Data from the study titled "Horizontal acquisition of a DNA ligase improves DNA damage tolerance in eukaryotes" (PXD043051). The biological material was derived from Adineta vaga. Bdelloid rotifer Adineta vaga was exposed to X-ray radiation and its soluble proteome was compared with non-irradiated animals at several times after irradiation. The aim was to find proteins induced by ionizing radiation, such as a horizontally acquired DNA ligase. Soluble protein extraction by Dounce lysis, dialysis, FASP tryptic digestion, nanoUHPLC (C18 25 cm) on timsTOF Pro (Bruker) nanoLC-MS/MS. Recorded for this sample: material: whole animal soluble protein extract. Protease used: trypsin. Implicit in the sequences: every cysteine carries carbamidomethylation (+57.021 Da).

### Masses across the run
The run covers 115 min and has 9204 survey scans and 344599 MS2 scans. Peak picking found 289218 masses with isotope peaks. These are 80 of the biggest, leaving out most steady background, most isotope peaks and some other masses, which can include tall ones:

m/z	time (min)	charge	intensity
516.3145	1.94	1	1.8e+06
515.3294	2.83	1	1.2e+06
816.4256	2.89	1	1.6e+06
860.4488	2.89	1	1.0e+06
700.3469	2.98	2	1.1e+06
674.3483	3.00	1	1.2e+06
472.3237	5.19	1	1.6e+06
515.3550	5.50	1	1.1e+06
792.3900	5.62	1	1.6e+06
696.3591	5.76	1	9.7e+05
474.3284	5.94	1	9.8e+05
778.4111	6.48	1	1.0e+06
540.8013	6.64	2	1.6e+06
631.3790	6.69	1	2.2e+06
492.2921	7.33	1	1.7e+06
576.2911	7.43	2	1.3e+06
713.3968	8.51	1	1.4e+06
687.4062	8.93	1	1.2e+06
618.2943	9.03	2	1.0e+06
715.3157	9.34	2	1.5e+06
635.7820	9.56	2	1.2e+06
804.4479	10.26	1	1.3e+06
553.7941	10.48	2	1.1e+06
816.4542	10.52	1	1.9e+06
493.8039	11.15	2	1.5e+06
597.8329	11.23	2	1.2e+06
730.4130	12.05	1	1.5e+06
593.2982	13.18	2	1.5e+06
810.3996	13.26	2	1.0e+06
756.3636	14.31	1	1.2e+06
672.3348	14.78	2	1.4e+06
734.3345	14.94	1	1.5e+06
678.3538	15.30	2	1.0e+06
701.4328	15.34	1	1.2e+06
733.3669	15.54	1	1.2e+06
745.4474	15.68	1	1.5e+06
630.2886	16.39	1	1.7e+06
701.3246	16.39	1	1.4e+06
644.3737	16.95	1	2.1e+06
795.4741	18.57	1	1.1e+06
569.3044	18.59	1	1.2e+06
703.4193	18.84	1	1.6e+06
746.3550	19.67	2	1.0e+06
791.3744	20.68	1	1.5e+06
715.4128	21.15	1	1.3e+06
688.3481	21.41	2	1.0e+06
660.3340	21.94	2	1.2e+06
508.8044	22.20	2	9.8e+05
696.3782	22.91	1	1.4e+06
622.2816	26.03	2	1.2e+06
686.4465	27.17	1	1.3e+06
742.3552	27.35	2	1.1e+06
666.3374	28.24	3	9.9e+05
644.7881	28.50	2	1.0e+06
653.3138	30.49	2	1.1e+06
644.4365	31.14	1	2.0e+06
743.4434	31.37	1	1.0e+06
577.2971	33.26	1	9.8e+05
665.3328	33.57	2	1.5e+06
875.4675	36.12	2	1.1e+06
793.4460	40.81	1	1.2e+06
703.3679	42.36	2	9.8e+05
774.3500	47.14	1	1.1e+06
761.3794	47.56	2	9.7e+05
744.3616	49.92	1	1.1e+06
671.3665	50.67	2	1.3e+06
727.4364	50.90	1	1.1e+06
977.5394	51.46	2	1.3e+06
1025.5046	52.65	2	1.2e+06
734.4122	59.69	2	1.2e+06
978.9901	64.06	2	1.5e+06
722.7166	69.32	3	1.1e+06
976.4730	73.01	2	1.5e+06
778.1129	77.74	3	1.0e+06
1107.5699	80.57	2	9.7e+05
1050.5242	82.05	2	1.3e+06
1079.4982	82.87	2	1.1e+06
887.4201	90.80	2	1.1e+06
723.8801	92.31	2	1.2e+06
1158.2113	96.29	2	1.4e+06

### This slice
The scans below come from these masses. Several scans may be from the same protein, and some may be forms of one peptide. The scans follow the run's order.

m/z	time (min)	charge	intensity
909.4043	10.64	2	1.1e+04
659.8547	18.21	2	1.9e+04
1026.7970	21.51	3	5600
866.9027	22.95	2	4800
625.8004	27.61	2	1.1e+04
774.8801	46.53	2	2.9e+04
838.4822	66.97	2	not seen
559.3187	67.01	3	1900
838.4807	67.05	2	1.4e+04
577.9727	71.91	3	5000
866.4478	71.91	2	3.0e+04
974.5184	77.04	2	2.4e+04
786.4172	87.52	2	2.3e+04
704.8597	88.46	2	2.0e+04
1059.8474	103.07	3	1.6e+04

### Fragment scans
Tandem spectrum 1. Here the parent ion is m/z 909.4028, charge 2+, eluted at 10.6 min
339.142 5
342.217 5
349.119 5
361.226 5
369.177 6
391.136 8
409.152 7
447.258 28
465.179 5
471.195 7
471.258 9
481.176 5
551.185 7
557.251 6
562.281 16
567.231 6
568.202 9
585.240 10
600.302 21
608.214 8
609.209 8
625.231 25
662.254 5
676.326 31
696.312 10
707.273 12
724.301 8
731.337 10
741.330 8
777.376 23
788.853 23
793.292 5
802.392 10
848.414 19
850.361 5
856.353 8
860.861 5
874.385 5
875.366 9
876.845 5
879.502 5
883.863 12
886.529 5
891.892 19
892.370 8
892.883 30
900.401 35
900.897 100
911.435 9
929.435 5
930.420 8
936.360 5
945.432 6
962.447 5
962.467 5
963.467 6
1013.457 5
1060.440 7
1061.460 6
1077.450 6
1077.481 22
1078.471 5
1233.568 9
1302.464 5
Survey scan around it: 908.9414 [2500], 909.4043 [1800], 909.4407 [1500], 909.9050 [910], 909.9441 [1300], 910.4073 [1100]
Fragment assignments: -
ID: none found

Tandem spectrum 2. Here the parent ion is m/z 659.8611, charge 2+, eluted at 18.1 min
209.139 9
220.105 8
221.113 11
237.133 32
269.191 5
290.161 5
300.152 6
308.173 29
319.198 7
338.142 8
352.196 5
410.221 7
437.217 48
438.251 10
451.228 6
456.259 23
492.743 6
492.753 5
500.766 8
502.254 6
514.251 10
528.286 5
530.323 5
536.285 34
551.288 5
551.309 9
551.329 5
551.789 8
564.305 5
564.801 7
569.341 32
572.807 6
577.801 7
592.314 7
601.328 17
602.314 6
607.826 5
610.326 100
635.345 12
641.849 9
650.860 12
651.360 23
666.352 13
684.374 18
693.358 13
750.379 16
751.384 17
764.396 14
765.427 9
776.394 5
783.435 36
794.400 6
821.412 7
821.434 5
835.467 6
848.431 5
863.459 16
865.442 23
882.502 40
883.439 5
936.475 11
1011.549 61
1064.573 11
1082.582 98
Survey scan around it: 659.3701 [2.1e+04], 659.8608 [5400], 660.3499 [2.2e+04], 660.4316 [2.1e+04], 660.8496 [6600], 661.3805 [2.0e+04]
Fragment assignments:
y3+ +TAK	319.198
y4+ +H	456.259
y5+ +L	569.341
y6+ +D	684.374
y7+ +V	783.435
y8+ +V	882.502
y9+ +E	1011.549
y10+ +A	1082.582
y11++ +H	610.326
b2+ +VH	237.133
b3+ +A	308.173
b4+ +E	437.217
b5+ +V	536.285
b6+ +V	635.345
b7+ +D	750.379
b8+ +L	863.459
b9++ +H	500.766
b10++ +T	551.288
y4-H2O+	438.251
y5-H2O+	551.329
y6-H2O+	666.352
y7-H2O+	765.427
y10-H2O+	1064.573
y11-H2O++	601.328
b3-H2O+	290.161
b11-H2O++	577.801
a2+	209.139
a8+	835.467
precursor-H2O++	650.860
int(LHT)	352.196
ID: VHAEVVDLHTAK
Certainty: 0.50
Close rivals: VHAEVVDIHTAK, probability 0.50
Source protein: HotDog ACOT-type domain-containing protein (XAT740_LOCUS49830, A0A816C3W6, Adineta ricciae)

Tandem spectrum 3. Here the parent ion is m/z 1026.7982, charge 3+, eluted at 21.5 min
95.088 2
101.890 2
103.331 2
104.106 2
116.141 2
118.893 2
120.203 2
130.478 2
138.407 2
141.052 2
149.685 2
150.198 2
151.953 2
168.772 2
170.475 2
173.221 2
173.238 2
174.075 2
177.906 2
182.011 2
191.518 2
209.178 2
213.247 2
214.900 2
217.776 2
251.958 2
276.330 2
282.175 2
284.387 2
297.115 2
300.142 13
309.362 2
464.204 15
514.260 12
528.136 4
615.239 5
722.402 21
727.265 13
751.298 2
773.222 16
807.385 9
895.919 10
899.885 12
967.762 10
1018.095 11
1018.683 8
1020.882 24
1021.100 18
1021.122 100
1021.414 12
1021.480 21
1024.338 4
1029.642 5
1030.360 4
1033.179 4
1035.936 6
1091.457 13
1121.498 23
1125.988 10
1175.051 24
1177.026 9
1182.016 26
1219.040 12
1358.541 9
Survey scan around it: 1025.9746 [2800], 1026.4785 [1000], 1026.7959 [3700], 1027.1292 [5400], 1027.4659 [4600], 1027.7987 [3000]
Fragment assignments: -
ID: unidentified

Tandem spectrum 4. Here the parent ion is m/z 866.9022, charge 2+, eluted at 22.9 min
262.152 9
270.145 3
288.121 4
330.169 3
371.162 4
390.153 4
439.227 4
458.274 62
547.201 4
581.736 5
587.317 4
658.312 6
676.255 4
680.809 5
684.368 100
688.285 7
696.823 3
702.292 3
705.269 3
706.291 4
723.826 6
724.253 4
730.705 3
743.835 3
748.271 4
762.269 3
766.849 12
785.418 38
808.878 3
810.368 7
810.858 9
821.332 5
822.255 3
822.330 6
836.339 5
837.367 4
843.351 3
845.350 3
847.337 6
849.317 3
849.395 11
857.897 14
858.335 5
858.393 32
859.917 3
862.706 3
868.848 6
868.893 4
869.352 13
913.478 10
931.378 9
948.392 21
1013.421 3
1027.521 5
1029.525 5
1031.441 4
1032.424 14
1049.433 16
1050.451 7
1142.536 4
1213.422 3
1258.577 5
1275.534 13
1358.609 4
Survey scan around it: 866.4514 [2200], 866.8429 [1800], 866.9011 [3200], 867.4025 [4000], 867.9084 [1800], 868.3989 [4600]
Fragment assignments:
y2+ +SR	262.152
y4+ +PV	458.274
y5+ +E	587.317
y6+ +P	684.368
y7+ +T	785.418
y8+ +Q	913.478
y9+ +N	1027.521
y10+ +D	1142.536
y12+ +TD	1358.609
y14++ +SS	766.849
y15++ +S	810.368
b7+	706.291
b9+ +NQ	948.392
b10+ +T	1049.433
b12+ +PE	1275.534
b3-H2O+	270.145
b7-H2O+	688.285
b9-NH3+	931.378
b10-H2O+	1031.441
b10-NH3+	1032.424
precursor-H2O++	857.897
precursor-NH3++	858.393
ID: LSSSTDDNQTPEPVSR
Certainty: 0.99
Close rivals: -
Source protein: Eukaryotic translation initiation factor 4H (XAT740_LOCUS5142, A0A813VSD7, Adineta ricciae)

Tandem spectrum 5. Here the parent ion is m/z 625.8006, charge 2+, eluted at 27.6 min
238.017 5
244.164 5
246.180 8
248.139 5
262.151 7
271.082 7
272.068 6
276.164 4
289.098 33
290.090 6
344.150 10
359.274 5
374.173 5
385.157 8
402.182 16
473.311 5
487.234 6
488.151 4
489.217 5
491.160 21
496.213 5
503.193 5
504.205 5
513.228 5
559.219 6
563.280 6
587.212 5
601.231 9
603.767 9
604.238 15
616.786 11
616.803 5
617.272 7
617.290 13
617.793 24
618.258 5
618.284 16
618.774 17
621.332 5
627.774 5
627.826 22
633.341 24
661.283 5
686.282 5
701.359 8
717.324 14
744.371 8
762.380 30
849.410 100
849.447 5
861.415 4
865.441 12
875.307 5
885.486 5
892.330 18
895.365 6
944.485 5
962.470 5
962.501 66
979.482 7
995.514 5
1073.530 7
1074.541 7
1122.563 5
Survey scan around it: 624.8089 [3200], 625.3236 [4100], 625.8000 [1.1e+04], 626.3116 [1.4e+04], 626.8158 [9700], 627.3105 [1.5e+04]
Fragment assignments:
y2+ +VK	246.180
y4+ +NI	473.311
y5+ +C	633.341
y6+ +E	762.380
y7+ +S	849.410
y8+ +L	962.501
b2+ +CQ	289.098
b3+ +L	402.182
b4+ +S	489.217
b5+ +E	618.258
b7+ +CN	892.330
y6-H2O+	744.371
y8-H2O+	944.485
y9-NH3+	1073.530
b2-H2O+	271.082
b2-NH3+	272.068
b3-NH3+	385.157
b5-NH3+	601.231
b7-NH3+	875.307
precursor-H2O++	616.786
precursor-NH3++	617.290
int(CNIV)	487.234
int(SECN)	491.160
y9-NH3+ isotope	1074.541
ID: CQLSECNIVK
Certainty: 0.99
Close rivals: -
Source protein: Uncharacterized protein (EDS130_LOCUS755, A0A813MT70, Adineta ricciae)

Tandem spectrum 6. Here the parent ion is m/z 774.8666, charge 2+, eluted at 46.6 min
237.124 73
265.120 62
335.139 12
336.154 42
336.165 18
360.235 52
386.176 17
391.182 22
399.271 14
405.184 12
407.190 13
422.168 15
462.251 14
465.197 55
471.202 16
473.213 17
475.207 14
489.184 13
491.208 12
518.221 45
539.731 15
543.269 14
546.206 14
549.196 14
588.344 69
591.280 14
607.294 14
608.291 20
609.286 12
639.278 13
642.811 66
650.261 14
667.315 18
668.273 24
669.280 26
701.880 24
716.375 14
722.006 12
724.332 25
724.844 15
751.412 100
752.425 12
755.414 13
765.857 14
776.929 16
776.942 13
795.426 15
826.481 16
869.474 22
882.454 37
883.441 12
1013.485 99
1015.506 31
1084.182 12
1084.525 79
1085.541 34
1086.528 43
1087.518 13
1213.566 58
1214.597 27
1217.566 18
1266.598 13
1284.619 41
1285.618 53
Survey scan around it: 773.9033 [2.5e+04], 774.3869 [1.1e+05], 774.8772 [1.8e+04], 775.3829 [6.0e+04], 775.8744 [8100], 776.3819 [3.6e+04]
Fragment assignments:
y3+ +GKR	360.235
y5+ +LD	588.344
y6+ +Y	751.412
y7+ +M	882.454
y8+ +M	1013.485
y9+ +A	1084.525
y10+ +E	1213.566
y10++	607.294
y11+ +A	1284.619
y11++	642.811
y12++ +Y	724.332
b2+ +TY	265.120
b3+ +A	336.154
b4+ +E	465.197
y11-H2O+	1266.598
b5-H2O+	518.221
a2+	237.124
precursor-H2O++	765.857
y11+ isotope	1285.618
ID: TYAEAMMYLDGKR
Certainty: 0.99
Close rivals: -
Source protein: HotDog ACOT-type domain-containing protein (XAT740_LOCUS49830, A0A816C3W6, Adineta ricciae)

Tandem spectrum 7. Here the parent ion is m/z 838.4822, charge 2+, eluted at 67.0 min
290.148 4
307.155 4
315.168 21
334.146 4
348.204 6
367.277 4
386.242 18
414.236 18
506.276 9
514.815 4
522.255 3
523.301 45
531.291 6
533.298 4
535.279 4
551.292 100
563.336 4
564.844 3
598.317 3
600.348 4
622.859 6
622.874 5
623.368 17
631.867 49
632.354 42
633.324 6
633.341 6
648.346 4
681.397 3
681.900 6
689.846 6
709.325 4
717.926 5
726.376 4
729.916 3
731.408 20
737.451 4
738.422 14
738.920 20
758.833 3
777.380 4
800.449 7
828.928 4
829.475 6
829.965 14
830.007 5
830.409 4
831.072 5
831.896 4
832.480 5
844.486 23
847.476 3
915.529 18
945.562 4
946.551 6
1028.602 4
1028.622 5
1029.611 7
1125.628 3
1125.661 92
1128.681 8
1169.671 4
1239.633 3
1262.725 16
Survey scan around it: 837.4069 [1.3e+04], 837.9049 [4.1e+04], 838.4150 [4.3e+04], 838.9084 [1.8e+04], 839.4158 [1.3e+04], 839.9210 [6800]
Fragment assignments:
y2+ +DR	290.148
y5+ +AAV	531.291
y7+ +VT	731.408
y8+ +I	844.486
y9+ +A	915.529
y10+ +L	1028.602
y10++	514.815
y11+ +P	1125.661
y11++	563.336
y12+ +H	1262.725
y12++	631.867
y13++ +V	681.397
y14++ +N	738.422
b3+ +SIN	315.168
b4+ +V	414.236
b5+ +H	551.292
b6+ +P	648.346
b8+ +LA	832.480
b9+ +I	945.562
y12-H2O++	622.859
y14-NH3++	729.916
b12-NH3++	600.348
a4+	386.242
a5+	523.301
precursor-H2O++	829.475
precursor-NH3++	829.965
int(HPL)	348.204
y14++ isotope	738.920
ID: SINVHPLAIVTAAVDR
Certainty: 0.99
Close rivals: -
Source protein: HotDog ACOT-type domain-containing protein (XAT740_LOCUS49830, A0A816C3W6, Adineta ricciae)

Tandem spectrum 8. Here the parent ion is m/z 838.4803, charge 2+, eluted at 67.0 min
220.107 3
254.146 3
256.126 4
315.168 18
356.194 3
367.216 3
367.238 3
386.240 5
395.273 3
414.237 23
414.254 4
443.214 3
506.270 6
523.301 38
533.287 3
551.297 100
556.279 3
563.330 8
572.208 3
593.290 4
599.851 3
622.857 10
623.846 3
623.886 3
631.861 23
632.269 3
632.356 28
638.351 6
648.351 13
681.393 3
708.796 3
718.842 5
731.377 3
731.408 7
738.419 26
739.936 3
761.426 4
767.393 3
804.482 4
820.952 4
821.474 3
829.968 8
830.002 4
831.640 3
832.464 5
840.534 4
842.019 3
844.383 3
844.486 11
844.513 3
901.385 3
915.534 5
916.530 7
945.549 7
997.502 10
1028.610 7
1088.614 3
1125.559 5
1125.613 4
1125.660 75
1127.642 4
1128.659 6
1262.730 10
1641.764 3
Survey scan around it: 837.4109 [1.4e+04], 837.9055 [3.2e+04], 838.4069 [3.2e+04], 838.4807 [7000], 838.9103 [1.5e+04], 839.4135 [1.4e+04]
Same precursor as scan 7 and at about the same time. Recurring here: scan 7's y9+, y10+, y11+, y11++, y12+, y12++, y13++ and y14++.
Fragment assignments:
y7+	731.408
y8+ +I	844.486
y9+ +A	915.534
y10+ +L	1028.610
y11+ +P	1125.660
y11++	563.330
y12+ +H	1262.730
y12++	631.861
y13++ +V	681.393
y14++ +N	738.419
b3+ +SIN	315.168
b4+ +V	414.237
b5+ +H	551.297
b6+ +P	648.351
b7+ +L	761.426
b8+ +A	832.464
b9+ +I	945.549
y12-H2O++	622.857
b5-H2O+	533.287
b11-H2O+	1127.642
b11-NH3+	1128.659
b12-H2O++	599.851
a4+	386.240
a5+	523.301
precursor-NH3++	829.968
ID: SINVHPLAIVTAAVDR
Certainty: 0.99
Close rivals: -
Source protein: HotDog ACOT-type domain-containing protein (XAT740_LOCUS49830, A0A816C3W6, Adineta ricciae)

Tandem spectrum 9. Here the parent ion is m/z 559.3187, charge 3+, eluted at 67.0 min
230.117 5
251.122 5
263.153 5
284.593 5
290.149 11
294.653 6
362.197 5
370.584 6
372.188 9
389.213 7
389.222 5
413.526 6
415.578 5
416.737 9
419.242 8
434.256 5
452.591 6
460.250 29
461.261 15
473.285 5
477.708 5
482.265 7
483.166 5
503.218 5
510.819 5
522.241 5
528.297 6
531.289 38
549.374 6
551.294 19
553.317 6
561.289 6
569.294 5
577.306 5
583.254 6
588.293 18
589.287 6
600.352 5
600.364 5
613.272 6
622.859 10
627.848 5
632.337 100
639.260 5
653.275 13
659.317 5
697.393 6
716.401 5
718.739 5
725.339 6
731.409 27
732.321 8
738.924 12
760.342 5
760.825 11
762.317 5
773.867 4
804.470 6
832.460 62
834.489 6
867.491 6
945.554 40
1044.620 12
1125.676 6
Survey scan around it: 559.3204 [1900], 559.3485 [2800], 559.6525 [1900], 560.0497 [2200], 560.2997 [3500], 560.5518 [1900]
The same neutral mass as scan 8, in a different charge state and at about the same time. The peaks in common include scan 8's b5+, b8+, b9+, y7+ and y11+.
Fragment assignments:
y2+ +DR	290.149
y3+ +V	389.213
y4+ +A	460.250
y5+ +A	531.289
y6+ +T	632.337
y7+ +V	731.409
y11+	1125.676
b5+	551.294
b8+ +PLA	832.460
b8++	416.737
b9+ +I	945.554
b9++	473.285
b10+ +V	1044.620
y3-NH3+	372.188
y12-H2O++	622.859
b12-NH3++	600.352
a8+	804.470
precursor-H2O+++	553.317
int(HPLA)	419.242
ID: SINVHPLAIVTAAVDR
Certainty: 0.99
Close rivals: -
Source protein: HotDog ACOT-type domain-containing protein (XAT740_LOCUS49830, A0A816C3W6, Adineta ricciae)

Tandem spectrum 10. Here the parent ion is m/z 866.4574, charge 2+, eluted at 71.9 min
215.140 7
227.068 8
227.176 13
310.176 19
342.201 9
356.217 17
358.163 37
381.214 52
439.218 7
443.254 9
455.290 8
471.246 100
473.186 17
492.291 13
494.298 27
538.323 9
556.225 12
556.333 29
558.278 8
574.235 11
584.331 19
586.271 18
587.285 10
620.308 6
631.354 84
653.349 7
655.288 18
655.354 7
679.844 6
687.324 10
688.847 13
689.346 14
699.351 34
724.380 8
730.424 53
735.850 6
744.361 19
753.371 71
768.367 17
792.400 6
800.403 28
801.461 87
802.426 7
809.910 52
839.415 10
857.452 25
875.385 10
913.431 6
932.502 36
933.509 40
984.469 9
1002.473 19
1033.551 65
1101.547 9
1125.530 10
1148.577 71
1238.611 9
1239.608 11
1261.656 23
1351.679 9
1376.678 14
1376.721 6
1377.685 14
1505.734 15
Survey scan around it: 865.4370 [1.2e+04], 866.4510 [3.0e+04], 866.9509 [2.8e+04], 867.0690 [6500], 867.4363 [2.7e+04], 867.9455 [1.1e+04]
Fragment assignments:
y2+ +YK	310.176
y3+ +A	381.214
y4+ +I	494.298
y5+ +H	631.354
y6+ +V	730.424
y7+ +A	801.461
y8+ +M	932.502
y9+ +T	1033.551
y10+ +D	1148.577
y11+ +L	1261.656
y12+ +D	1376.678
y12++	688.847
y13+ +E	1505.734
y13++	753.371
y14++ +L	809.910
b2+ +IL	227.176
b3+ +E	356.217
b4+ +D	471.246
b5+ +L	584.331
b6+ +D	699.351
b7+ +T	800.403
b9+ +MA	1002.473
b10+ +V	1101.547
b11+ +H	1238.611
b12+ +I	1351.679
y12-H2O++	679.844
y13-H2O++	744.361
b8-H2O+	913.431
b9-H2O+	984.469
a5+	556.333
precursor-H2O++	857.452
int(LED)	358.163
int(EDLD)	473.186
y12++ isotope	689.346
y8+ isotope	933.509
b11+ isotope	1239.608
y12+ isotope	1377.685
ID: ILEDLDTMAVHIAYK
Certainty: 0.99
Close rivals: -
Source protein: a variant or close relative of HotDog ACOT-type domain-containing protein (XAT740_LOCUS49830, A0A816C3W6, Adineta ricciae)

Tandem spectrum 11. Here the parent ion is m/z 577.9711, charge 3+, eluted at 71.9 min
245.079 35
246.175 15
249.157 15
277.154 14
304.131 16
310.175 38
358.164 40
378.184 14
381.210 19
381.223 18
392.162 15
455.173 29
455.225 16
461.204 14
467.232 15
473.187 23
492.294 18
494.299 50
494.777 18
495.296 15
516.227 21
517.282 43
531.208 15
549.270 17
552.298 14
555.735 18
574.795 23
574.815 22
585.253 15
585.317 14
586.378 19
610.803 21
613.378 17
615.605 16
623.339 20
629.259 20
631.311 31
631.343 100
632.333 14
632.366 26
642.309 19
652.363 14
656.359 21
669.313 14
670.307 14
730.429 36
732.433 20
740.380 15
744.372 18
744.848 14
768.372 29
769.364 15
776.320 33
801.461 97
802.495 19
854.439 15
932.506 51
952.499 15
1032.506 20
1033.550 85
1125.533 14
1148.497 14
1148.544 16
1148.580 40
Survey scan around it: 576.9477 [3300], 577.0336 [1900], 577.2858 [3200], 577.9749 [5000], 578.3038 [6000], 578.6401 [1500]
Same neutral mass as scan 10, at another charge and at about the same time. Shared peaks include scan 10's y2+, y3+, y4+, y6+, y7+, y8+, y9+ and y10+.
Fragment assignments:
y2+ +YK	310.175
y3+ +A	381.210
y4+ +I	494.299
y6+ +VH	730.429
y7+ +A	801.461
y8+ +M	932.506
y9+ +T	1033.550
y9++	517.282
y10+ +D	1148.580
y10++	574.795
y11++ +L	631.343
y13-H2O++	744.372
y13-NH3++	744.848
b11-H2O++	610.803
int(ED)	245.079
int(TMA)	304.131
int(LED)	358.164
int(EDLD)	473.187
ID: ILEDLDTMAVHIAYK
Certainty: 0.99
Close rivals: -
Source protein: a variant or close relative of HotDog ACOT-type domain-containing protein (XAT740_LOCUS49830, A0A816C3W6, Adineta ricciae)

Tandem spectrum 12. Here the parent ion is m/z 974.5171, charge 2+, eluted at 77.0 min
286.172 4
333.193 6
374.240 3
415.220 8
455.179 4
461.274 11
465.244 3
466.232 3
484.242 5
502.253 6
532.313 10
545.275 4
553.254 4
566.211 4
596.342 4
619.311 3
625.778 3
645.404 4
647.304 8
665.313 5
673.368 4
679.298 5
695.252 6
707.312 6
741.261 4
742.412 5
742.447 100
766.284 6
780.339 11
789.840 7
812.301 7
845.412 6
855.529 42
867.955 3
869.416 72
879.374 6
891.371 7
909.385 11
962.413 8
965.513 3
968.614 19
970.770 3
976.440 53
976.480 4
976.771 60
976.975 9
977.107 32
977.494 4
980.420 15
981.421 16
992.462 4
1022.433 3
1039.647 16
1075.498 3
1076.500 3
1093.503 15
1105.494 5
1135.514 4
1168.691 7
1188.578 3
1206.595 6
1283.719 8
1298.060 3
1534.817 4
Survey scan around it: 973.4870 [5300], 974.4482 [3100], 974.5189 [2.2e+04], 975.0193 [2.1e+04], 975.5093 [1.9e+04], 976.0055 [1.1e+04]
Fragment assignments:
y3+ +NIK	374.240
y4+ +S	461.274
y5+ +A	532.313
y7+ +PL	742.447
y8+ +I	855.529
y9+ +I	968.614
y10+ +A	1039.647
y11+ +E	1168.691
y12+ +D	1283.719
b3+ +TIA	286.172
b4+ +E	415.220
b5+ +S	502.253
b6+ +Y	665.313
b7+ +D	780.339
b8+ +E	909.385
b9+ +A	980.420
b10+ +I	1093.503
b11+ +I	1206.595
b5-H2O+	484.242
b6-H2O+	647.304
b8-H2O+	891.371
b9-H2O+	962.413
b10-H2O+	1075.498
b11-H2O+	1188.578
precursor-H2O++	965.513
int(PLASNI)	596.342
b9+ isotope	981.421
b10-H2O+ isotope	1076.500
ID: TIAESYDEAIIPLASNIK
Certainty: 0.99
Close rivals: -
Source protein: HotDog ACOT-type domain-containing protein (XAT740_LOCUS49830, A0A816C3W6, Adineta ricciae)

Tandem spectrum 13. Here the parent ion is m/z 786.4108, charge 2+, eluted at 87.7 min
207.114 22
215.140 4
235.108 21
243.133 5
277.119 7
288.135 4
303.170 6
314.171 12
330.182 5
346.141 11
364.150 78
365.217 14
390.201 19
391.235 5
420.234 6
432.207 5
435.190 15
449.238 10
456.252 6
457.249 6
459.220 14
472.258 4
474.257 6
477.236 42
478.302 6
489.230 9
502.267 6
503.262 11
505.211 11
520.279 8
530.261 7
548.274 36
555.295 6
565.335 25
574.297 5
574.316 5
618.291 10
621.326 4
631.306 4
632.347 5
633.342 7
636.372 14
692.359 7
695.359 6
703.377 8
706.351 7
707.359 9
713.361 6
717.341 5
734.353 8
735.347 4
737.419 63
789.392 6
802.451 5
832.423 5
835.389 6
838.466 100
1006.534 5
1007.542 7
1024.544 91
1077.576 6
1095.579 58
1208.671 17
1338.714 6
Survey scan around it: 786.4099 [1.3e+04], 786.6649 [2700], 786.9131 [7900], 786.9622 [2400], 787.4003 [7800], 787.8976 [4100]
Fragment assignments: -
ID: not identified

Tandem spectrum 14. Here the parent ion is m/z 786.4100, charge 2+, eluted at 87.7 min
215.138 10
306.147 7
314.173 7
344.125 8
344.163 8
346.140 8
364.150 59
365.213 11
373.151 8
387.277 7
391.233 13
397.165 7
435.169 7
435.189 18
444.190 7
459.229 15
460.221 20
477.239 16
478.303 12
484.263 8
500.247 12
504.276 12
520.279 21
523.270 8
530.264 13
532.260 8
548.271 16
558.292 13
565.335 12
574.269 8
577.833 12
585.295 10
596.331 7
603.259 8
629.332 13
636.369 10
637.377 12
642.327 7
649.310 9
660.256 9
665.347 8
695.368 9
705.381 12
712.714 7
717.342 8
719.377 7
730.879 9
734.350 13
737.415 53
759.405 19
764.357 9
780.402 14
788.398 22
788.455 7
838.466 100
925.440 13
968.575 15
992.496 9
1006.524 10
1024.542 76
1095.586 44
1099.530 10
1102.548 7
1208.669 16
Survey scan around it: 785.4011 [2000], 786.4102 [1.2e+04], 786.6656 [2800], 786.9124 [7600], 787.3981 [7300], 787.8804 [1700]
Fragment assignments: -
ID: none found

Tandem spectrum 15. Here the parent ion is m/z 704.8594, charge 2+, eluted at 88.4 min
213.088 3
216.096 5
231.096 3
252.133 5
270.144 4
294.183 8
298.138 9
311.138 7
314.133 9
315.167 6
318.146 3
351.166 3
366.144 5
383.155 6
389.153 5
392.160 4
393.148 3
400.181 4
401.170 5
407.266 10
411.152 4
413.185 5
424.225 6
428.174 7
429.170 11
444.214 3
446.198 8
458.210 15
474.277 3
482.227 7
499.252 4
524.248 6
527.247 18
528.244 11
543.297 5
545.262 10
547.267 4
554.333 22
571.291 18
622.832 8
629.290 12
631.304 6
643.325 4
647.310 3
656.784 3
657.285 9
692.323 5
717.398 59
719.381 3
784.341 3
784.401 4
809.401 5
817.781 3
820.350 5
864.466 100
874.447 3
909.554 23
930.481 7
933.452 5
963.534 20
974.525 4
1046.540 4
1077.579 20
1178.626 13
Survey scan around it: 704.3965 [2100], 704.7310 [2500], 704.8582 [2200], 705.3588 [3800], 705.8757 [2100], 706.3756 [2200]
Fragment assignments:
y2+ +FK	294.183
y3+ +I	407.266
y4+ +F	554.333
y5+ +Y	717.398
y6+ +F	864.466
y7+ +V	963.534
y8+ +N	1077.579
y9+ +T	1178.626
b2+ +ET	231.096
b5+ +TNV	545.262
b6+ +F	692.323
y6-NH3++	424.225
b2-H2O+	213.088
b3-H2O+	314.133
b4-H2O+	428.174
b5-H2O+	527.247
int(FY)	311.138
int(TNV)	315.167
int(FYF)	458.210
int(NVFY)	524.248
int(FYFI)	571.291
ID: ETTNVFYFIFK
Certainty: 0.99
Close rivals: -
Source protein: HotDog ACOT-type domain-containing protein (XAT740_LOCUS49830, A0A816C3W6, Adineta ricciae)

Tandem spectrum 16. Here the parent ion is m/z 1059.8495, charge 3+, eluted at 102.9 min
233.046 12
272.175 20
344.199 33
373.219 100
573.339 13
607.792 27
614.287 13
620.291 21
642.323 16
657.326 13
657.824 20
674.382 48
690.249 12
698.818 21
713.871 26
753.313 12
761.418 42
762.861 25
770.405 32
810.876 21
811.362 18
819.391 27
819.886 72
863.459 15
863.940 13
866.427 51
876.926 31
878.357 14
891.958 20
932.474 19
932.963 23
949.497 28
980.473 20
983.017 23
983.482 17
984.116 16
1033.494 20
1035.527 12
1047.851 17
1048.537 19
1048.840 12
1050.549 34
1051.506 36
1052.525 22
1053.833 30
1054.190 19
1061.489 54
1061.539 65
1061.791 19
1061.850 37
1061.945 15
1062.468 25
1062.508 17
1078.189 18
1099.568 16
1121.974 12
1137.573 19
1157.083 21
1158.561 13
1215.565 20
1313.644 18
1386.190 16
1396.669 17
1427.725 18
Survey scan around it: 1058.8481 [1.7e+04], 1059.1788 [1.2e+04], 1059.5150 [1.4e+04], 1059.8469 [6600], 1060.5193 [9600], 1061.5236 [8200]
Fragment assignments: -
ID: unknown

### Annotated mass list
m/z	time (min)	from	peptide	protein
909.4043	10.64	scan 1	no label	-
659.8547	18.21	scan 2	VHAEVVDLHTAK (I or L uncertain)	HotDog ACOT-type domain-containing protein (A0A816C3W6)
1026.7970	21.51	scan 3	no label	-
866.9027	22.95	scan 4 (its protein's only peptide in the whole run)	LSSSTDDNQTPEPVSR	Eukaryotic translation initiation factor 4H (A0A813VSD7) (rests on one peptide)
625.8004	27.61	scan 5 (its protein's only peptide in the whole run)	CQLSECNIVK	Uncharacterized protein (A0A813MT70) (rests on one peptide)
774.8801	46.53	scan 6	TYAEAMMYLDGKR	HotDog ACOT-type domain-containing protein (A0A816C3W6)
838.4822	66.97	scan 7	SINVHPLAIVTAAVDR	HotDog ACOT-type domain-containing protein (A0A816C3W6)
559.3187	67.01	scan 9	SINVHPLAIVTAAVDR	HotDog ACOT-type domain-containing protein (A0A816C3W6)
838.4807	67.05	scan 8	SINVHPLAIVTAAVDR	HotDog ACOT-type domain-containing protein (A0A816C3W6)
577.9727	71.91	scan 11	ILEDLDTMAVHIAYK	a variant or close relative of HotDog ACOT-type domain-containing protein (A0A816C3W6)
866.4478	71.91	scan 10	ILEDLDTMAVHIAYK	a variant or close relative of HotDog ACOT-type domain-containing protein (A0A816C3W6)
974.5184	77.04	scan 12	TIAESYDEAIIPLASNIK	HotDog ACOT-type domain-containing protein (A0A816C3W6)
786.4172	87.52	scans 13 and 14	no label	-
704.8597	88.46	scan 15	ETTNVFYFIFK	HotDog ACOT-type domain-containing protein (A0A816C3W6)
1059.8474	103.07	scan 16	no label	-

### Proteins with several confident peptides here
- Scans 2, 6, 7, 8, 9, 10, 11, 12 and 15: 6 peptides of HotDog ACOT-type domain-containing protein (XAT740_LOCUS49830, A0A816C3W6, Adineta ricciae) or of its close relatives.